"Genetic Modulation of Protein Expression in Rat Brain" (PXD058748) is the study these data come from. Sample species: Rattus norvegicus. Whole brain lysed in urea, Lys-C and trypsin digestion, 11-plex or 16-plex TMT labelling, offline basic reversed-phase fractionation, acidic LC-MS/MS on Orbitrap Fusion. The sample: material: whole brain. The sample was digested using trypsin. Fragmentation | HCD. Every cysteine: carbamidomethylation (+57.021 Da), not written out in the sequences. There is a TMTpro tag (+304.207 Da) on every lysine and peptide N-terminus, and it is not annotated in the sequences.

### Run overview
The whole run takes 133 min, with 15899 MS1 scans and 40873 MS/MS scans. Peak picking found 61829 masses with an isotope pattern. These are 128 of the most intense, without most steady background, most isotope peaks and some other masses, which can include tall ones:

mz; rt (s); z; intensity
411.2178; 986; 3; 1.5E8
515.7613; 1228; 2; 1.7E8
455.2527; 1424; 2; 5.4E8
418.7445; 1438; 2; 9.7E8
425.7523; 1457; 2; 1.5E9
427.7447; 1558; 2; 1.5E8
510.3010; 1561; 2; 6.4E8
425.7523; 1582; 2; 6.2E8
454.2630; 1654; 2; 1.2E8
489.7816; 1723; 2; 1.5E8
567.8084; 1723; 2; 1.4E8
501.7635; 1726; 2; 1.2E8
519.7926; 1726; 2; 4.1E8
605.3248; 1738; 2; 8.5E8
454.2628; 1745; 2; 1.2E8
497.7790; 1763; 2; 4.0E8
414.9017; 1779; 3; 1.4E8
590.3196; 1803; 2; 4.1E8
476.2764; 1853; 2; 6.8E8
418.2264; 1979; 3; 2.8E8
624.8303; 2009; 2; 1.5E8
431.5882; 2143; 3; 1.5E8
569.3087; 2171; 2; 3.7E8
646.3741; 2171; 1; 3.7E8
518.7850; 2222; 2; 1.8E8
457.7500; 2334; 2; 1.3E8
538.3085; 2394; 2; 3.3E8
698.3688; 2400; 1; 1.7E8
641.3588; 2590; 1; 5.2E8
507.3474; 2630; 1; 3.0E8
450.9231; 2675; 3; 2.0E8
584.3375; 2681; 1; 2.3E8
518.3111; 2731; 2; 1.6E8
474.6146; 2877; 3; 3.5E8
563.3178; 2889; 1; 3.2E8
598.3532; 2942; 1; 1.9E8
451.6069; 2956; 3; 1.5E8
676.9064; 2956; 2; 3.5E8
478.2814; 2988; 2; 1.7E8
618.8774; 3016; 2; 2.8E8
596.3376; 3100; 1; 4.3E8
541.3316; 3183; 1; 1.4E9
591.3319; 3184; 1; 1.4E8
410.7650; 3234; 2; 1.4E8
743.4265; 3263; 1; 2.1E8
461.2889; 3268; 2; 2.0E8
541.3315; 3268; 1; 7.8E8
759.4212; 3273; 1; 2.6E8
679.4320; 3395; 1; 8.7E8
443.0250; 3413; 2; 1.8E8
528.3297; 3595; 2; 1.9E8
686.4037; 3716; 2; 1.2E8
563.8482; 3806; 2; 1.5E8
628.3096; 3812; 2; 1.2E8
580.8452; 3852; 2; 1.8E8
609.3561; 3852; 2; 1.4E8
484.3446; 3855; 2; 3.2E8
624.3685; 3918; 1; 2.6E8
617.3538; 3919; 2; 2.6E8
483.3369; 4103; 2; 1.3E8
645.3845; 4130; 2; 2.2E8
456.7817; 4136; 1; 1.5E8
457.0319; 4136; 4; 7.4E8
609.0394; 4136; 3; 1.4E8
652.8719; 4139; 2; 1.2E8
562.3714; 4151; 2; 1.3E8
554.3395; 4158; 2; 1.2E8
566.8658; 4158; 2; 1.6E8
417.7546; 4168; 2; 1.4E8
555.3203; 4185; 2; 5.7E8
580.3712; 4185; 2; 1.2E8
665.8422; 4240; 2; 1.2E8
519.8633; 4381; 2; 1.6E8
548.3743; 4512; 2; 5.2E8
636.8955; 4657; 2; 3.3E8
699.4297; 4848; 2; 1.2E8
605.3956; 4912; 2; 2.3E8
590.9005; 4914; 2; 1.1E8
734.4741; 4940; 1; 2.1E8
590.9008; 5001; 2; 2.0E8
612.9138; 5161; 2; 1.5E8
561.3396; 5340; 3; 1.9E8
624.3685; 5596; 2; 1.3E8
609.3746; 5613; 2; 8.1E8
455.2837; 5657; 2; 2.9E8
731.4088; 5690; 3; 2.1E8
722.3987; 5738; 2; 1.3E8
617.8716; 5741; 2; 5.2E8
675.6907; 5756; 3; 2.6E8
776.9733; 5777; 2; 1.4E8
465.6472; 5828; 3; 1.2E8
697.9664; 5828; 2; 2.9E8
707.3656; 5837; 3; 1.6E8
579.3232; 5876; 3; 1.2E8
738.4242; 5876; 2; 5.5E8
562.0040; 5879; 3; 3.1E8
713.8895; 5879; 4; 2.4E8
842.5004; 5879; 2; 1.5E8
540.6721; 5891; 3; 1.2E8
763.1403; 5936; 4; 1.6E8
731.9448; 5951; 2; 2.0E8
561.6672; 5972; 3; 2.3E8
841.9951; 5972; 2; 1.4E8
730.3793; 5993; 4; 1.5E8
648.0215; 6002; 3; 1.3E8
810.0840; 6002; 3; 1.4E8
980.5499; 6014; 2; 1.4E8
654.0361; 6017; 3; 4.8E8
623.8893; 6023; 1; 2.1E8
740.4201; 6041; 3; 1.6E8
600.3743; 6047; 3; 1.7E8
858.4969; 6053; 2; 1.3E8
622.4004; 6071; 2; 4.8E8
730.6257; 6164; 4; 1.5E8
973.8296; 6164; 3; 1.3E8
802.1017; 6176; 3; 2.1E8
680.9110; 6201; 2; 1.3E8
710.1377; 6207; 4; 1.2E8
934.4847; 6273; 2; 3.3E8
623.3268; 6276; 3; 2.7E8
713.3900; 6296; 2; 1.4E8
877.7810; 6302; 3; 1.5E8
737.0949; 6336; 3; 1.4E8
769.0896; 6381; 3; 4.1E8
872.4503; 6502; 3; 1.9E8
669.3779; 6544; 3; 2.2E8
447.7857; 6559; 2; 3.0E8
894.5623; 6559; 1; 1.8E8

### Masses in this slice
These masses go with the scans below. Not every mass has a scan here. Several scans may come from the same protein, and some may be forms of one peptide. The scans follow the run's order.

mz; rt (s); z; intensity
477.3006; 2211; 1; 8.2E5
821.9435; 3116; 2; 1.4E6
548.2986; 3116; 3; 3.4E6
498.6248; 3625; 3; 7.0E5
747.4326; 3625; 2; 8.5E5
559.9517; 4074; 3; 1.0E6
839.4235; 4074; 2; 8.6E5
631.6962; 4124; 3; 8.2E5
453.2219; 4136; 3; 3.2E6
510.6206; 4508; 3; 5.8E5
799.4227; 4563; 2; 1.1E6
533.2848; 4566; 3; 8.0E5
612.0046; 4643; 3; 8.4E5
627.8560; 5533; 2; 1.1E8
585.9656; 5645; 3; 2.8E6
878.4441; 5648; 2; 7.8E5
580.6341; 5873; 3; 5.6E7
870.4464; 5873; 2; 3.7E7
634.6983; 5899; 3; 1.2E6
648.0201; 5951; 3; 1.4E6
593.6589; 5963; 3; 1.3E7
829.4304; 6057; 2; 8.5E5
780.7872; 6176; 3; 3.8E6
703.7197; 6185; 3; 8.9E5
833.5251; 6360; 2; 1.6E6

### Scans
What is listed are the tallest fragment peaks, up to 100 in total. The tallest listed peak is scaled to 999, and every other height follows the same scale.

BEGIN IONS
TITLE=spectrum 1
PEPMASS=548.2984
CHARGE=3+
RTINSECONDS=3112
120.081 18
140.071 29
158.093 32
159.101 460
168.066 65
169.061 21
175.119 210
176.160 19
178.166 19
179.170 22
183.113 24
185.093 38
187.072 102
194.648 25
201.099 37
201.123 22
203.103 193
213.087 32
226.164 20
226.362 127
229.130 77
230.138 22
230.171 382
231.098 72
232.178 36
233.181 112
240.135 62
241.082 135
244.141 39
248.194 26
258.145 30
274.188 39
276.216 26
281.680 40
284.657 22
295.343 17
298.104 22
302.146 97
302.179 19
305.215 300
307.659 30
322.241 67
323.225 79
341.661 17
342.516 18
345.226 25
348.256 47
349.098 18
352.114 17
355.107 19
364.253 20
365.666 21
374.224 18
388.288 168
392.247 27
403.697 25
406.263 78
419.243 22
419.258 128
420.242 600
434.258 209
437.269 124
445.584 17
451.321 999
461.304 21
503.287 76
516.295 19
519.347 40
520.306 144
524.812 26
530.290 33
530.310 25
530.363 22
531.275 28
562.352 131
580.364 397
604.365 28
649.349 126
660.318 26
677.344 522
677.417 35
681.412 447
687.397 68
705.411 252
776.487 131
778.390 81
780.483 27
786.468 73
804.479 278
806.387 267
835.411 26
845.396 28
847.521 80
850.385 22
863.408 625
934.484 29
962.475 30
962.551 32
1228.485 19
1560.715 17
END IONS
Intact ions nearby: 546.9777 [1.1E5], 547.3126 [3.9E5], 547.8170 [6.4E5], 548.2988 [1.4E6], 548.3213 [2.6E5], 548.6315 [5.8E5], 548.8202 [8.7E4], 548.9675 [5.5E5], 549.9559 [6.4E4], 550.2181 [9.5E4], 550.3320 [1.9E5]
Peptide call: DQEEGVTEK
Assignment confidence: 0.99
Marked peaks:
  169.06 EG-H2O internal
  183.11 VT-H2O internal
  187.07 EG internal
  201.12 VT internal
  203.10 TE-CO internal
  213.09 TE-H2O internal
  226.16 y1++
  231.10 TE internal
  240.14 GVT-H2O internal
  258.15 GVT internal
  281.68 y2-H2O++
  305.22 cleaved tag
  392.25 a1
  419.26 y5++
  420.24 b1
  451.32 y1
  520.31 a2
  530.29 b2-H2O
  531.28 b2-NH3
  562.35 y2-H2O
  580.36 y2
  649.35 a3
  660.32 b3-NH3
  677.34 b3
  681.41 y3
  778.39 a4
  780.48 y4
  806.39 b4
  835.41 a5
  845.40 b5-H2O
  863.41 b5
  934.48 a6
  962.48 b6

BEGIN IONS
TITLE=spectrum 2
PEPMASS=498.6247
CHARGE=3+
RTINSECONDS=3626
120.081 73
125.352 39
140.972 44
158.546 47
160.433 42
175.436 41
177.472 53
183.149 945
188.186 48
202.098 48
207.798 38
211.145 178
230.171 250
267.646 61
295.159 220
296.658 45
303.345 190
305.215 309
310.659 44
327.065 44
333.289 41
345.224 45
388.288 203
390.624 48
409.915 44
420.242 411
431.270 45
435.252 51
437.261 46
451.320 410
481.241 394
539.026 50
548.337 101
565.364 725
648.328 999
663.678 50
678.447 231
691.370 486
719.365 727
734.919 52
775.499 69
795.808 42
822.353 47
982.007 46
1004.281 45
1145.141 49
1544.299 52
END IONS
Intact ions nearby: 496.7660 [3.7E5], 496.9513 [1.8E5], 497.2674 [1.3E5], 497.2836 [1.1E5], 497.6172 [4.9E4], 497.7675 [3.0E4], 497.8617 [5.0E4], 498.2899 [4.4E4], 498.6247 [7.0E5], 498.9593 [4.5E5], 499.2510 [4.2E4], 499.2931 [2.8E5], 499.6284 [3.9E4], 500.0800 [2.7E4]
Peptide call: DNGGAPINK
Assignment confidence: 0.99
Marked peaks:
  183.15 PI-CO internal
  211.15 PI internal
  305.22 cleaved tag
  420.24 b1
  451.32 y1
  548.34 y2-NH3
  565.36 y2
  648.33 b4
  678.45 y3
  691.37 a5
  719.37 b5
  775.50 y4

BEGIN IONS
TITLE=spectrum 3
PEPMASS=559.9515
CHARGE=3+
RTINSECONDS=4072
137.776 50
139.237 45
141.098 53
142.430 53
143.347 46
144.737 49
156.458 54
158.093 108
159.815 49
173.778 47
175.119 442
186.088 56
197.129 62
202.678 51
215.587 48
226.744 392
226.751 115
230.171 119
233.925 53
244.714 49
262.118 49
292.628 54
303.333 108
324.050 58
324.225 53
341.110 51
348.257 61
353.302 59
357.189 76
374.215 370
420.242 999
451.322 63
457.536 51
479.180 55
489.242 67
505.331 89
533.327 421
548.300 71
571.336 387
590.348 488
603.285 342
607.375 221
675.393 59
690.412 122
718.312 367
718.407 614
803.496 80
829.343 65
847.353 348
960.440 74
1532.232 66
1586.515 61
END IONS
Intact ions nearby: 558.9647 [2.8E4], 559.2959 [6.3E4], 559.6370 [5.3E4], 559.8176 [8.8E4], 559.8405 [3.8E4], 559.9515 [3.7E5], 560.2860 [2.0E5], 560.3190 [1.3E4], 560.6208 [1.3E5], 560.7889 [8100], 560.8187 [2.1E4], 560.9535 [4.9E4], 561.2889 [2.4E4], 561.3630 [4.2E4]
Peptide call: DLGQIEDNDQAR
Assignment confidence: 0.99
Marked peaks:
  158.09 y1-NH3
  175.12 y1
  186.09 GQ internal
  357.19 y3-NH3
  374.22 y3
  420.24 b1
  489.24 y4
  505.33 a2
  533.33 b2
  590.35 b3
  603.29 y5
  690.41 a4
  718.31 y6
  718.41 b4
  829.34 y7-H2O
  847.35 y7
  960.44 y8

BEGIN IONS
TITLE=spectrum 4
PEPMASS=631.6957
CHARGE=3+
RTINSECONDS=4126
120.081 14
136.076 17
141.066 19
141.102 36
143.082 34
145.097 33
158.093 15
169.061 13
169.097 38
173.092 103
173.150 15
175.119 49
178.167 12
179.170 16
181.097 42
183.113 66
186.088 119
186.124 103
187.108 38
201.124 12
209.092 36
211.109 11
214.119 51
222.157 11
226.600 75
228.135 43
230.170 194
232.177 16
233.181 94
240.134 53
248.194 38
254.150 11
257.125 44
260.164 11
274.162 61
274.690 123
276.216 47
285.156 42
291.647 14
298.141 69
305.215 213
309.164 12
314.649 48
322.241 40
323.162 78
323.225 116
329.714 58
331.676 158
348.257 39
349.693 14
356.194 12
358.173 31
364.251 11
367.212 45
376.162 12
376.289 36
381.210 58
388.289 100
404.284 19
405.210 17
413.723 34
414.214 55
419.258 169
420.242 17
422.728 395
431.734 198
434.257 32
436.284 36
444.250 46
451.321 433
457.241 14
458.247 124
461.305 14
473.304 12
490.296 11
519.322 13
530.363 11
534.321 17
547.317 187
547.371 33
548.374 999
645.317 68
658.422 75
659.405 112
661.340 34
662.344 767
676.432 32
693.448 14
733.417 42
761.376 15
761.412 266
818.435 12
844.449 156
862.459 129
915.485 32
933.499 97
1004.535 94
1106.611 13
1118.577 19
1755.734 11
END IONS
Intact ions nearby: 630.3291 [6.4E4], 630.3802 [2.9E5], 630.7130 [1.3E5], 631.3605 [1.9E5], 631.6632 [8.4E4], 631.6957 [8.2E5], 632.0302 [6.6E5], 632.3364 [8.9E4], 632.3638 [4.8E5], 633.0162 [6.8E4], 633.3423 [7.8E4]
Peptide call: NQDVTAANVQPK
Assignment confidence: 0.99
Marked peaks:
  143.08 AA internal
  145.10 TA-CO internal
  158.09 AN-CO internal
  173.09 TA internal
  183.11 VT-H2O internal
  186.09 AN internal
  186.12 NV-CO internal
  201.12 VT internal
  214.12 NV internal
  228.14 VQ internal
  257.13 AAN internal
  274.69 y2++
  285.16 ANV internal
  305.22 cleaved tag
  356.19 AANV internal
  358.17 TAAN internal
  419.26 b1
  451.32 y1
  519.32 a2
  530.36 y2-H2O
  547.32 b2
  548.37 y2
  645.32 b3-NH3
  658.42 y3-H2O
  659.41 y3-NH3
  662.34 b3
  676.43 y3
  733.42 a4
  761.41 b4
  844.45 b5-H2O
  862.46 b5
  915.49 b6-H2O
  933.50 b6
  1004.54 b7
  1118.58 b8

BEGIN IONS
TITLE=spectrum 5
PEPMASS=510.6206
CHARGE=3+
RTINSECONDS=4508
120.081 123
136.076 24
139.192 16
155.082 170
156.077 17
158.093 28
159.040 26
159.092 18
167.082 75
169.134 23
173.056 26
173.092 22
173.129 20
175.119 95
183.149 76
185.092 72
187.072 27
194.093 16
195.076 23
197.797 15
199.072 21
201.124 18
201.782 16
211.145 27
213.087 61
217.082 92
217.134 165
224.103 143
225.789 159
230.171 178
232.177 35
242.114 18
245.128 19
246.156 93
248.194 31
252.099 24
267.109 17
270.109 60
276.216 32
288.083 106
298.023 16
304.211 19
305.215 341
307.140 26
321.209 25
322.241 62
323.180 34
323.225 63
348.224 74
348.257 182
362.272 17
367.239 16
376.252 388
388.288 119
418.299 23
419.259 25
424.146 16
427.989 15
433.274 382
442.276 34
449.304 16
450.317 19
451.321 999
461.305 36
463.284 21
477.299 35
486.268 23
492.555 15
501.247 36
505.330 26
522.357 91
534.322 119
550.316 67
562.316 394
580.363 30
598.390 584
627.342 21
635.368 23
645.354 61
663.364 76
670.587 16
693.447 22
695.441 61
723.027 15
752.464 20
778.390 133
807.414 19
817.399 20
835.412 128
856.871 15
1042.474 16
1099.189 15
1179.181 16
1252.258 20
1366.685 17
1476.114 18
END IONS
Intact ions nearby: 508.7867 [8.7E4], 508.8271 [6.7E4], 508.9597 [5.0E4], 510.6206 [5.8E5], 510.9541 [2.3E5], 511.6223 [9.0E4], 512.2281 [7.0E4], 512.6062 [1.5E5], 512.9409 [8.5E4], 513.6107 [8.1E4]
Peptide call: AGETDGPFK
Assignment confidence: 0.99
Marked peaks:
  120.08 immonium F
  155.08 GP internal
  173.06 DG internal
  187.07 GE internal
  199.07 TD-H2O internal
  217.08 TD internal
  217.13 PF-CO internal
  245.13 PF internal
  270.11 DGP internal
  305.22 cleaved tag
  348.22 y3++
  348.26 a1
  376.25 b1
  433.27 b2
  451.32 y1
  534.32 a3
  562.32 b3
  598.39 y2
  635.37 a4
  645.35 b4-H2O
  663.36 b4
  695.44 y3
  752.46 y4
  778.39 b5
  807.41 a6
  817.40 b6-H2O
  835.41 b6

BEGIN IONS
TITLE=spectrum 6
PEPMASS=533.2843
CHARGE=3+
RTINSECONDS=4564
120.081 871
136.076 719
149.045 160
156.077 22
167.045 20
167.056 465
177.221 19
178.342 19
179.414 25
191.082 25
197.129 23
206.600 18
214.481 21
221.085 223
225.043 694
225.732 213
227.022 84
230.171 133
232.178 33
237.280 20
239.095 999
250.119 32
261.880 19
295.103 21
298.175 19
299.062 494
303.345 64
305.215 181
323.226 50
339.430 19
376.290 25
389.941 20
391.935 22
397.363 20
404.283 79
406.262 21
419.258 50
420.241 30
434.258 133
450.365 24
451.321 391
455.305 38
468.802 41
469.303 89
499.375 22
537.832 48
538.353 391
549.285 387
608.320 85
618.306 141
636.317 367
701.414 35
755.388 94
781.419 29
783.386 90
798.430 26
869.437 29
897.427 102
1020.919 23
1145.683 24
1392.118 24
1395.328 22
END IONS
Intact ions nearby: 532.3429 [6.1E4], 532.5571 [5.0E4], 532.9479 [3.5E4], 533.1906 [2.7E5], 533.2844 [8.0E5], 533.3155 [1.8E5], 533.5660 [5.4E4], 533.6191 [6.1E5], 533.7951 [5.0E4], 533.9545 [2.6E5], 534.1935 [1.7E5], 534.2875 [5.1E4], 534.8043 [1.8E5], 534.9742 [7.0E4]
Peptide call: EDSFNYSK
Assignment confidence: 0.99
Marked peaks:
  120.08 immonium F
  136.08 immonium Y
  305.22 cleaved tag
  406.26 a1
  434.26 b1
  451.32 y1
  538.35 y2
  549.29 b2
  608.32 a3
  618.31 b3-H2O
  636.32 b3
  701.41 y3
  755.39 a4
  783.39 b4
  798.43 y4-NH3
  869.44 a5
  897.43 b5

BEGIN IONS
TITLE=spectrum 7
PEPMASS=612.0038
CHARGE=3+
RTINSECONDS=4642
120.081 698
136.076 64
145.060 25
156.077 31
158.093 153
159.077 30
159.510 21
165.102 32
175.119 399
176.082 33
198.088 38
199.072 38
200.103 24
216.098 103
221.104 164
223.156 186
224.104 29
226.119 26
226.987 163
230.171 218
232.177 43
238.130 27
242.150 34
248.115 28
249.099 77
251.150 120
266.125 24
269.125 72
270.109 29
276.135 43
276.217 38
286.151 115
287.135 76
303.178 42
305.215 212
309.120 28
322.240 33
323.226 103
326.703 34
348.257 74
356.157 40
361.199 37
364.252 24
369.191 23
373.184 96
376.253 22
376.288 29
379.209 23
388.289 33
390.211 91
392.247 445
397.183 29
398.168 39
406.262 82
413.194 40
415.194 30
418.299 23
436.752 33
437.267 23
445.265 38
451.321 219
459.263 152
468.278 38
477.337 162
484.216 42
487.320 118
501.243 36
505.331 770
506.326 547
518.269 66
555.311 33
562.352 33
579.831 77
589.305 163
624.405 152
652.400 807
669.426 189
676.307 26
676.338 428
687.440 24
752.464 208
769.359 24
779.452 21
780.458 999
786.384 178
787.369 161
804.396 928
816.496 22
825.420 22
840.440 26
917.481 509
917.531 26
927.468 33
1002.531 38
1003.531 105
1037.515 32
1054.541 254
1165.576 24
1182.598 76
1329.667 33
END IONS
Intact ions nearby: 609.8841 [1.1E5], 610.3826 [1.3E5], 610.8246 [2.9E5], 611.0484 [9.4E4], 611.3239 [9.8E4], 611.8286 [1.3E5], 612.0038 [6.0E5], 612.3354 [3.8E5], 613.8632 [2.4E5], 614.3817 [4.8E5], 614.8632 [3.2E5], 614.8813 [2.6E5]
Peptide call: SIFQHIQSAQSQR
Assignment confidence: 0.99
Marked peaks:
  120.08 immonium F
  158.09 y1-NH3
  159.08 SA internal
  175.12 y1
  198.09 QS-H2O internal
  200.10 AQ internal
  216.10 QS internal
  223.16 HI-CO internal
  238.13 QH-CO internal
  242.15 IQ internal
  251.15 HI internal
  266.13 QH internal
  269.13 QSA-H2O internal
  276.14 FQ internal
  286.15 y2-NH3
  287.14 QSA internal
  303.18 y2
  305.22 cleaved tag
  364.25 a1
  373.18 y3-NH3
  379.21 QHI internal
  390.21 y3
  392.25 b1
  413.19 FQH internal
  415.19 QSAQ internal
  459.26 b5++
  477.34 a2
  487.32 b2-H2O
  501.24 y4-NH3
  505.33 b2
  518.27 y4
  579.83 b7++
  589.31 y5
  624.41 a3
  652.40 b3
  676.34 y6
  752.46 a4
  780.46 b4
  786.38 y7-H2O
  787.37 y7-NH3
  804.40 y7
  917.48 y8
  1037.52 y9-NH3
  1054.54 y9
  1165.58 y10-NH3
  1182.60 y10
  1329.67 y11

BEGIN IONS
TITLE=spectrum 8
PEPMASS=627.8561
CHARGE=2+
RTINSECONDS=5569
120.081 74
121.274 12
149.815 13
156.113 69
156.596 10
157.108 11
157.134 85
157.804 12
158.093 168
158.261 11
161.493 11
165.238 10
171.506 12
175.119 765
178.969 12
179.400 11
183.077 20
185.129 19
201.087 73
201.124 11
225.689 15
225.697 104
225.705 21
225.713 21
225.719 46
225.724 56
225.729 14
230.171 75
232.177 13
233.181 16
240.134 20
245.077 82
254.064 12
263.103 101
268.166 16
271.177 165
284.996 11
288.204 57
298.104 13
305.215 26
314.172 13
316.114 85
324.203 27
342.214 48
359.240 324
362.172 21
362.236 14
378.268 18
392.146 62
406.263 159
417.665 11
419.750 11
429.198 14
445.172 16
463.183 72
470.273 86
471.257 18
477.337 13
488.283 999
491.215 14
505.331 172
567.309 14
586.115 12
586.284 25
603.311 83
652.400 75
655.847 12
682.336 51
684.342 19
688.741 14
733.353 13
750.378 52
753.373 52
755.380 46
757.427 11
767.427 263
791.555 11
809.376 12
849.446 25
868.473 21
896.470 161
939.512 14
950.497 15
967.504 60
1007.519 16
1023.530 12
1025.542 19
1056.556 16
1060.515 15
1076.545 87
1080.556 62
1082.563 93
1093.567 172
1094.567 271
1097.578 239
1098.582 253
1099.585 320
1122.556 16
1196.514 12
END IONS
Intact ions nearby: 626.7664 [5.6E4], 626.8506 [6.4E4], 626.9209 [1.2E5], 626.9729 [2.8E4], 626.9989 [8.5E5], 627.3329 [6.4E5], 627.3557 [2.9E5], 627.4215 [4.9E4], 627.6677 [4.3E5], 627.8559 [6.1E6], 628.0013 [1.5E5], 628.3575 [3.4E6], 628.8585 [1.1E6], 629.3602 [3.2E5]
Peptide call: TVFDEAIR
Assignment confidence: 0.99
Marked peaks:
  120.08 immonium F
  157.11 y1-H2O
  157.13 AI-CO internal
  158.09 y1-NH3
  175.12 y1
  183.08 EA-H2O internal
  185.13 AI internal
  201.09 EA internal
  245.08 DE internal
  263.10 FD internal
  271.18 y2-NH3
  288.20 y2
  298.10 DEA-H2O internal
  305.22 cleaved tag
  314.17 EAI internal
  316.11 DEA internal
  342.21 y3-NH3
  359.24 y3
  362.17 VFD internal
  378.27 a1
  392.15 FDE internal
  406.26 b1
  429.20 DEAI internal
  463.18 FDEA internal
  470.27 y4-H2O
  471.26 y4-NH3
  477.34 a2
  488.28 y4
  491.22 VFDE internal
  505.33 b2
  586.28 y5-NH3
  603.31 y5
  652.40 b3
  733.35 y6-NH3
  750.38 y6
  767.43 b4
  849.45 y7
  868.47 a5
  896.47 b5
  939.51 a6
  967.50 b6

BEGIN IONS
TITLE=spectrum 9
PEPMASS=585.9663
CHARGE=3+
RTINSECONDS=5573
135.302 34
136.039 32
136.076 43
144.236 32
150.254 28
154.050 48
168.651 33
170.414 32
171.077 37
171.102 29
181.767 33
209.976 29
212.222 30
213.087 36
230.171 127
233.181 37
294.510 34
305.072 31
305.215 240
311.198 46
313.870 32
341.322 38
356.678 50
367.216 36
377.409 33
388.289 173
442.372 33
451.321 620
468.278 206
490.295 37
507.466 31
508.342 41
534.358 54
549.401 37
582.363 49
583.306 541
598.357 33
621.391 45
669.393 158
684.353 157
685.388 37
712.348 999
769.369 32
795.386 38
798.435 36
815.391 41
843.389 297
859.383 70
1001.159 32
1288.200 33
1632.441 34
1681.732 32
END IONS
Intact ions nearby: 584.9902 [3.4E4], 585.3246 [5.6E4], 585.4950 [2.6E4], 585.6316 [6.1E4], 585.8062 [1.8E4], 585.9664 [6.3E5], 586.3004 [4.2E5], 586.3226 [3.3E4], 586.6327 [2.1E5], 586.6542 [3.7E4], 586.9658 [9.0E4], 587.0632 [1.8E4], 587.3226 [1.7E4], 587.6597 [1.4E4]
Peptide call: YDEM[Oxidation]VESMK
Assignment confidence: 0.99
Marked peaks:
  136.08 immonium Y
  305.22 cleaved tag
  451.32 y1
  468.28 b1
  582.36 y2
  583.31 b2
  669.39 y3
  684.35 a3
  712.35 b3
  795.39 b4-CH4SO
  798.44 y4
  859.38 b4

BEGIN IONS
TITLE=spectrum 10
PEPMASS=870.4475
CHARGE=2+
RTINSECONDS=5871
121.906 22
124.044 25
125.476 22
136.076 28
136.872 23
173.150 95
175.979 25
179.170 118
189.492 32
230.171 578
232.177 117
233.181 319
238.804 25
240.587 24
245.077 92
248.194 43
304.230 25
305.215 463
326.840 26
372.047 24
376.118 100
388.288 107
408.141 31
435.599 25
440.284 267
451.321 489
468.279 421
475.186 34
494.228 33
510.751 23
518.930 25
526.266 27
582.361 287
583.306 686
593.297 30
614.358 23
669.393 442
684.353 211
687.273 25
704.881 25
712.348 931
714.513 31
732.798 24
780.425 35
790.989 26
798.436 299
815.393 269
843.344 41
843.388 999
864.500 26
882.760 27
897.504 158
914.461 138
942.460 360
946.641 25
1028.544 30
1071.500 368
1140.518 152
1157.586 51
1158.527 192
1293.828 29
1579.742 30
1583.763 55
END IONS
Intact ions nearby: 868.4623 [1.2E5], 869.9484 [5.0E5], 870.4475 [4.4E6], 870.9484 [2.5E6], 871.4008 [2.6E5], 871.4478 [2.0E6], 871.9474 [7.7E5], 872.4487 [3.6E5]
Compared with scan 9, the neutral mass is about 16.00 Da lighter. Shared peaks include scan 9's b1, b2, b3, y1, y2, y3 and y4. Moved by the same mass: scan 9's b4 to 843.39.
Peptide call: YDEMVESMK
Assignment confidence: 0.99
Marked peaks:
  136.08 immonium Y
  245.08 DE internal
  305.22 cleaved tag
  376.12 DEM internal
  440.28 a1
  451.32 y1
  468.28 b1
  475.19 DEMV internal
  582.36 y2
  583.31 b2
  669.39 y3
  684.35 a3
  712.35 b3
  780.43 y4-H2O
  798.44 y4
  815.39 a4
  843.39 b4
  897.50 y5
  914.46 a5
  942.46 b5
  1028.54 y6
  1071.50 b6
  1140.52 b7-H2O
  1157.59 y7
  1158.53 b7

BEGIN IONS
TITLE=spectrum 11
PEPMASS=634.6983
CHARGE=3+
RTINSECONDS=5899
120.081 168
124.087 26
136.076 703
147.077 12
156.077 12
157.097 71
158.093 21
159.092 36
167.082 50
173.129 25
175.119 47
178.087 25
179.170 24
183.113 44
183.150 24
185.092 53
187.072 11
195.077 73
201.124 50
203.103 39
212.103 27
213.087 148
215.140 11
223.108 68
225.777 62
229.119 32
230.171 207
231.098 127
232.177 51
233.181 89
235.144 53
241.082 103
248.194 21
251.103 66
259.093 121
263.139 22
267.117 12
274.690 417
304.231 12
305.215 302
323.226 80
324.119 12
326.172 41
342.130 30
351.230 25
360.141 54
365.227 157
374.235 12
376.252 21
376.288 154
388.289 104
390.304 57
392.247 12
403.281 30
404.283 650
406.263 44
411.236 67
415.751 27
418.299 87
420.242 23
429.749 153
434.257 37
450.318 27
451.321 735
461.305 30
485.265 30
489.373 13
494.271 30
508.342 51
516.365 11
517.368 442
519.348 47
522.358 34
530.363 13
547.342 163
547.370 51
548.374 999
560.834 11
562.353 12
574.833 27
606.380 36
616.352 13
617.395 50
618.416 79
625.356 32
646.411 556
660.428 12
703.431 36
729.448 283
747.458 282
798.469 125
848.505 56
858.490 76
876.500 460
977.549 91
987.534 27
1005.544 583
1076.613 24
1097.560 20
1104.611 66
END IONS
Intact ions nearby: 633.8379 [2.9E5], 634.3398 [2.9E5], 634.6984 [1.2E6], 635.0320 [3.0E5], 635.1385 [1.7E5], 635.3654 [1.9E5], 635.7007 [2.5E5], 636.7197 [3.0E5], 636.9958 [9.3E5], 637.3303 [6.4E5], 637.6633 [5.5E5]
Peptide call: VLETEEVYSPK
Assignment confidence: 0.99
Marked peaks:
  136.08 immonium Y
  157.10 SP-CO internal
  167.08 SP-H2O internal
  185.09 SP internal
  201.12 EV-CO internal
  203.10 ET-CO internal
  213.09 ET-H2O internal
  223.11 YS-CO internal
  229.12 EV internal
  231.10 ET internal
  235.14 VY-CO internal
  241.08 EE-H2O internal
  251.10 YS internal
  259.09 EE internal
  263.14 VY internal
  274.69 y2++
  305.22 cleaved tag
  342.13 ETE-H2O internal
  360.14 ETE internal
  376.29 a1
  404.28 b1
  451.32 y1
  489.37 a2
  517.37 b2
  530.36 y2-H2O
  548.37 y2
  617.40 y3-H2O
  618.42 a3
  646.41 b3
  729.45 b4-H2O
  747.46 b4
  798.47 y4
  848.51 a5
  858.49 b5-H2O
  876.50 b5
  977.55 a6
  987.53 b6-H2O
  1005.54 b6
  1076.61 a7
  1104.61 b7

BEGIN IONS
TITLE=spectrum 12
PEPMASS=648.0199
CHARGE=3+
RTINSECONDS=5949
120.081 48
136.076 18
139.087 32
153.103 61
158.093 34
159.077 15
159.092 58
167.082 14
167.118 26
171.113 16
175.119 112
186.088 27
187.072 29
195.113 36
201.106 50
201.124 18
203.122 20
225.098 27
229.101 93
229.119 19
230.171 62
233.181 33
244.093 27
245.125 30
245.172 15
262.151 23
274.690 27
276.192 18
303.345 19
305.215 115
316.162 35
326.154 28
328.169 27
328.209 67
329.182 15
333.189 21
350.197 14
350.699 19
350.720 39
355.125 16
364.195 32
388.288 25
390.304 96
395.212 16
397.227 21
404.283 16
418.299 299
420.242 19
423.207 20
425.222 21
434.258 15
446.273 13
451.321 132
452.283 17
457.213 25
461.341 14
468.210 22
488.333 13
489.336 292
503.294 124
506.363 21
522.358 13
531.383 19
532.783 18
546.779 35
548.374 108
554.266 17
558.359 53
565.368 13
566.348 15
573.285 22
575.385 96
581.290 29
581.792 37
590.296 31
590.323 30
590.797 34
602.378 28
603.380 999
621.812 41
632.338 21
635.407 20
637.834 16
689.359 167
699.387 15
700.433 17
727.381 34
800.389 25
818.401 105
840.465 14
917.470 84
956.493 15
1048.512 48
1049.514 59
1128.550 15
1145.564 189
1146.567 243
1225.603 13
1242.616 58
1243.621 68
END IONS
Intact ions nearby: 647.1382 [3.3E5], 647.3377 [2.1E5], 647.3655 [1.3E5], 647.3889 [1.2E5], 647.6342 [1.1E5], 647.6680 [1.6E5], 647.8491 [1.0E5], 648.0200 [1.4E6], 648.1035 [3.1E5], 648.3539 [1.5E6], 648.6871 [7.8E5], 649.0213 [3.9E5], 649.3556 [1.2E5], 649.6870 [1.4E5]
Peptide call: LANPPPMVEGEGLASR
Assignment confidence: 0.99
Marked peaks:
  158.09 y1-NH3
  159.08 AS internal
  167.12 PP-CO internal
  171.11 GL internal
  175.12 y1
  186.09 AN internal
  187.07 EG internal
  195.11 PP internal
  201.11 PM-CO internal
  201.12 VE-CO internal
  229.10 PM internal
  229.12 VE internal
  244.09 GEG internal
  245.13 y2-NH3
  262.15 y2
  305.22 cleaved tag
  316.16 y3-NH3
  326.15 PPM internal
  328.17 PMV internal
  329.18 GLAS internal
  333.19 y3
  390.30 a1
  418.30 b1
  423.21 PPPM internal
  425.22 PPMV internal
  446.27 y4
  457.21 PMVE internal
  461.34 a2
  489.34 b2
  503.29 y5
  554.27 PPMVE internal
  573.29 y11++
  575.39 a3
  603.38 b3
  621.81 y12++
  632.34 y6
  689.36 y7
  700.43 b4
  800.39 y8-H2O
  818.40 y8
  917.47 y9
  1048.51 y10
  1049.51 y10 13C
  1145.56 y11
  1146.57 y11 13C
  1242.62 y12
  1243.62 y12 13C

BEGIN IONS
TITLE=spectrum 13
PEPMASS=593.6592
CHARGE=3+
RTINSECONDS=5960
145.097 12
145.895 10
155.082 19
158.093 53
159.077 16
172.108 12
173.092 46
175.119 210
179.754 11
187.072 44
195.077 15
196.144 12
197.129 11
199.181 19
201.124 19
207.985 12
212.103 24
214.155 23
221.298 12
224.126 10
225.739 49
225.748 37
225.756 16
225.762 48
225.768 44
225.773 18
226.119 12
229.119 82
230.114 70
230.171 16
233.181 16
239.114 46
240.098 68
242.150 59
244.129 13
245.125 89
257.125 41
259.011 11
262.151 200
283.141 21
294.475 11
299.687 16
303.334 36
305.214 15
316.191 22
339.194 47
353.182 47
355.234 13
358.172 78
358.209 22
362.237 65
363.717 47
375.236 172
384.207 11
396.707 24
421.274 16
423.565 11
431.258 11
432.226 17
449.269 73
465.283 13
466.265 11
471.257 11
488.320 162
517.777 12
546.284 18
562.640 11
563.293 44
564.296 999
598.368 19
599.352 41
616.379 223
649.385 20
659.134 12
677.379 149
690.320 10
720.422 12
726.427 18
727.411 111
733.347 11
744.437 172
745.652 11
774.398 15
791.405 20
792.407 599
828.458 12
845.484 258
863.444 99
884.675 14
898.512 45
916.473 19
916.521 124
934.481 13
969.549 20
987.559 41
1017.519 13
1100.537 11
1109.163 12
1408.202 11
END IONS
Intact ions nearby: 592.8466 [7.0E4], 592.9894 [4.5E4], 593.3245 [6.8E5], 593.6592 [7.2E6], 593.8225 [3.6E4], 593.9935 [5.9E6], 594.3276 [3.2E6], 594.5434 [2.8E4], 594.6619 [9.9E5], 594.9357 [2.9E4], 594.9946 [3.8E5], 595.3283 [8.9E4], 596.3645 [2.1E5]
Peptide call: unassigned

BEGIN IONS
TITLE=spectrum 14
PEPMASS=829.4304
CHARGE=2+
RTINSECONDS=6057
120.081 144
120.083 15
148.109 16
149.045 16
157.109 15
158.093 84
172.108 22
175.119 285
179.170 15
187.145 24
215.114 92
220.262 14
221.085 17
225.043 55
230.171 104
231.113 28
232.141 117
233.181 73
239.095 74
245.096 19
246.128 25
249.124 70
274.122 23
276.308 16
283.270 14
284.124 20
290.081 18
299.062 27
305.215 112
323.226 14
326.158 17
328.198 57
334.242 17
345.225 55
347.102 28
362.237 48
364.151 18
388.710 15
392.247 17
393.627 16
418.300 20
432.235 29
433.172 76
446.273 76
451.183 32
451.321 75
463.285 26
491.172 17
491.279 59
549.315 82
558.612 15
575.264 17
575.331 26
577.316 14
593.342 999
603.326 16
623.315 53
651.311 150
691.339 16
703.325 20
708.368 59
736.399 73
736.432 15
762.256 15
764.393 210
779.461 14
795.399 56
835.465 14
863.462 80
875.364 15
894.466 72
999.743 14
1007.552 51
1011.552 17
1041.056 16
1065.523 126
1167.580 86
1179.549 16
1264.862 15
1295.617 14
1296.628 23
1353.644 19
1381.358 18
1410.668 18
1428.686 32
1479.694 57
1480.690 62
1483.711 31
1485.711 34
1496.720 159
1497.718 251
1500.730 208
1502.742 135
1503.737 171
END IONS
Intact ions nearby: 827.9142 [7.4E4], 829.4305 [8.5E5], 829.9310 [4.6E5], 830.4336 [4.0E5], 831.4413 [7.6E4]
Peptide call: GECIVSDFTIGR
Assignment confidence: 0.99
Marked peaks:
  120.08 immonium F
  157.11 y1-H2O
  158.09 y1-NH3
  175.12 y1
  215.11 y2-NH3
  231.11 FT-H2O internal
  232.14 y2
  246.13 CI-CO internal
  249.12 FT internal
  274.12 CI internal
  290.08 EC internal
  305.22 cleaved tag
  328.20 y3-NH3
  334.24 a1
  345.23 y3
  362.24 b1
  364.15 DFT internal
  446.27 y4
  451.18 SDFT internal
  463.29 a2
  491.28 b2
  575.33 y5-H2O
  593.34 y5
  623.32 a3
  651.31 b3
  691.34 y6-NH3
  708.37 y6
  736.40 a4
  764.39 b4
  795.40 y7
  835.47 a5
  863.46 b5
  894.47 y8
  1007.55 y9
  1065.52 b7
  1167.58 y10
  1295.62 b9-H2O
  1296.63 y11

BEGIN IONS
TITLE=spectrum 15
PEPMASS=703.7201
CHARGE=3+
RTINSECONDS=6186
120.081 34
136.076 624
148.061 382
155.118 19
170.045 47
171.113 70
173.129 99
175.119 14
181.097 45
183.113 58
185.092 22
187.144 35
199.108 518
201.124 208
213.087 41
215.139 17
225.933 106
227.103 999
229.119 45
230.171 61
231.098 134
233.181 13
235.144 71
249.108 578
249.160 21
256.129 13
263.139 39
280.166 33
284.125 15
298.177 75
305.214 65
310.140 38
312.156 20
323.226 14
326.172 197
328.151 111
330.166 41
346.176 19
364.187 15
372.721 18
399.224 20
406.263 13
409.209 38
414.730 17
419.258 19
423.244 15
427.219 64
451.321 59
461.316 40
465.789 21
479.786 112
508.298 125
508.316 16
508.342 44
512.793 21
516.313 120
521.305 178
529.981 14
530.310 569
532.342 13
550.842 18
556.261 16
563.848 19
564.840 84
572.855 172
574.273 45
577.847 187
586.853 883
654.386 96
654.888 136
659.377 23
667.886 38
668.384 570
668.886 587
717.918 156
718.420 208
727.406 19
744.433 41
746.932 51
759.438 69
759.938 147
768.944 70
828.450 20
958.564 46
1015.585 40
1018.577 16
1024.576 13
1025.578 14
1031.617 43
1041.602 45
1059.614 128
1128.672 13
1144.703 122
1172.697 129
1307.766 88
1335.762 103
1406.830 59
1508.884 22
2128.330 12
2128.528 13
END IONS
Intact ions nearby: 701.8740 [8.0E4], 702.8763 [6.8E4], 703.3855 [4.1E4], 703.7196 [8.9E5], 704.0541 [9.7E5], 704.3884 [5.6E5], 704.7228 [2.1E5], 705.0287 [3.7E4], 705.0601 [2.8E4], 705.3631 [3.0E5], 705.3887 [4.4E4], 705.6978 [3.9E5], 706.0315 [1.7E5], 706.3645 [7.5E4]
Peptide call: RGPETLTLYVTPEVTE
Assignment confidence: 0.99
Marked peaks:
  136.08 immonium Y
  148.06 y1
  171.11 TP-CO internal
  173.13 VT-CO internal
  181.10 TP-H2O internal
  183.11 VT-H2O internal
  187.14 TL-CO internal
  199.11 TP internal
  201.12 VT internal
  215.14 TL internal
  227.10 PE internal
  229.12 EV internal
  231.10 y2-H2O
  235.14 YV-CO internal
  249.11 y2
  263.14 YV internal
  280.17 VTP-H2O internal
  284.13 GPE internal
  298.18 VTP internal
  305.21 cleaved tag
  310.14 PET-H2O internal
  326.17 PEV internal
  328.15 PET internal
  330.17 y3-H2O
  346.18 YVT-H2O internal
  364.19 YVT internal
  372.72 b4++
  414.73 b5-NH3++
  423.24 b5++
  427.22 VTPE internal
  461.32 b1
  479.79 b6++
  521.31 b7-H2O++
  530.31 b7++
  556.26 y5-H2O
  574.27 y5
  577.85 b8-H2O++
  586.85 b8++
  659.38 b9-H2O++
  668.38 b9++
  668.89 b9++ 13C
  717.92 b10++
  718.42 b10++ 13C
  727.41 b4-NH3
  744.43 b4
  759.44 b11-H2O++
  828.45 b5-NH3
  958.56 b6
  1031.62 a7
  1041.60 b7-H2O
  1059.61 b7
  1144.70 a8
  1172.70 b8
  1307.77 a9
  1335.76 b9

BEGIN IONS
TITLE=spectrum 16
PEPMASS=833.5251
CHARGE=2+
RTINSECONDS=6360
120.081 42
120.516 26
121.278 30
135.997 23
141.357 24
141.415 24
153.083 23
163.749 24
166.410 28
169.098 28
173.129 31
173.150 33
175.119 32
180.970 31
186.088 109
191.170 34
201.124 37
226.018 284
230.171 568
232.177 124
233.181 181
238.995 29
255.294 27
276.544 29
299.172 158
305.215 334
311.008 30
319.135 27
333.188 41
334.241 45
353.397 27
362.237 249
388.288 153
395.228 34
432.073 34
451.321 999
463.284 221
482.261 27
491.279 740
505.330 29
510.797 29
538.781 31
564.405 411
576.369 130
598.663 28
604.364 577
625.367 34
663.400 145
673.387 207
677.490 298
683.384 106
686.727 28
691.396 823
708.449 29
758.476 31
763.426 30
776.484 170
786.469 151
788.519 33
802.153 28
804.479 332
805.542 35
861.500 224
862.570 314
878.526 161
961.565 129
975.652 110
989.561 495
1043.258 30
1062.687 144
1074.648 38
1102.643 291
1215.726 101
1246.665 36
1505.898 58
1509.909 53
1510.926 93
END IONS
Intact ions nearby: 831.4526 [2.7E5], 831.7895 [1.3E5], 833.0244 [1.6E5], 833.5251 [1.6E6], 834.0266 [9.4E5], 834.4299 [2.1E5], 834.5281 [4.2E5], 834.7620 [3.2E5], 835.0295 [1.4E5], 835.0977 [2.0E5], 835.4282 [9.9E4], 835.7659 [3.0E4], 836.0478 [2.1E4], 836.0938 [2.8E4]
Peptide call: GELSIGQLLK
Assignment confidence: 0.99
Marked peaks:
  173.13 LS-CO internal
  186.09 GQ internal
  201.12 LS internal
  299.17 IGQ internal
  305.22 cleaved tag
  334.24 a1
  362.24 b1
  451.32 y1
  463.28 a2
  491.28 b2
  564.41 y2
  576.37 a3
  604.36 b3
  663.40 a4
  673.39 b4-H2O
  677.49 y3
  691.40 b4
  776.48 a5
  786.47 b5-H2O
  788.52 y4-NH3
  804.48 b5
  805.54 y4
  861.50 b6
  862.57 y5
  961.57 a7
  975.65 y6
  989.56 b7
  1062.69 y7
  1074.65 a8
  1102.64 b8
  1215.73 b9

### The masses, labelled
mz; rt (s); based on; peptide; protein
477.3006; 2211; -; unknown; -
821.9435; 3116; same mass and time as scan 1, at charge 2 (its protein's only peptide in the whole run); DQEEGVTEK; Slc39a14 (rests on one peptide)
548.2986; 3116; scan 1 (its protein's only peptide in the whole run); DQEEGVTEK; Slc39a14 (rests on one peptide)
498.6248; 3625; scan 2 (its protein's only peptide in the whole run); DNGGAPINK; Fndc3a (rests on one peptide)
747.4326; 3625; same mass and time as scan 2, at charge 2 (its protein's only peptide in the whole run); DNGGAPINK; Fndc3a (rests on one peptide)
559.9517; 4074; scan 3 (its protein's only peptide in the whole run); DLGQIEDNDQAR; Dip2c (rests on one peptide)
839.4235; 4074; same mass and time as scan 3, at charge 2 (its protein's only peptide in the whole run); DLGQIEDNDQAR; Dip2c (rests on one peptide)
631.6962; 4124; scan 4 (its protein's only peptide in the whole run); NQDVTAANVQPK; Rbm33 (rests on one peptide)
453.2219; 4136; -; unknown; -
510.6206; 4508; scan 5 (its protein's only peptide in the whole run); AGETDGPFK; Mpdu1 (rests on one peptide)
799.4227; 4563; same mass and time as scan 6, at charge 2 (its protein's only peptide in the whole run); EDSFNYSK; Tjp2 (rests on one peptide)
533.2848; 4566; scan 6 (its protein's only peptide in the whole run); EDSFNYSK; Tjp2 (rests on one peptide)
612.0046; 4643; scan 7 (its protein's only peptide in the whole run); SIFQHIQSAQSQR; Thrap3 (rests on one peptide)
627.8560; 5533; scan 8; TVFDEAIR; Rac1
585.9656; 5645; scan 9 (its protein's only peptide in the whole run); YDEM[Oxidation]VESMK; Ywhae (rests on one peptide)
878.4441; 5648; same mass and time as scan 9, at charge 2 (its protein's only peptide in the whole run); YDEM[Oxidation]VESMK; Ywhae (rests on one peptide)
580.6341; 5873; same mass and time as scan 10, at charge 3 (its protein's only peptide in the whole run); YDEMVESMK; Ywhae (rests on one peptide)
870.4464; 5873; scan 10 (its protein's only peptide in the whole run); YDEMVESMK; Ywhae (rests on one peptide)
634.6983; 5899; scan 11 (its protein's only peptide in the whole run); VLETEEVYSPK; Grk5 (rests on one peptide)
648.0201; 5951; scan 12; LANPPPMVEGEGLASR; Ank3
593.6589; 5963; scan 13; unknown; -
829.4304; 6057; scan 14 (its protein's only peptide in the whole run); GECIVSDFTIGR; Nup98 (rests on one peptide)
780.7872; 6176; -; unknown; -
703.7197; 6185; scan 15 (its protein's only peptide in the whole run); RGPETLTLYVTPEVTE; Htra2 (rests on one peptide)
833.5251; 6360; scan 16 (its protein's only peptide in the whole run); GELSIGQLLK; Acot11 (rests on one peptide)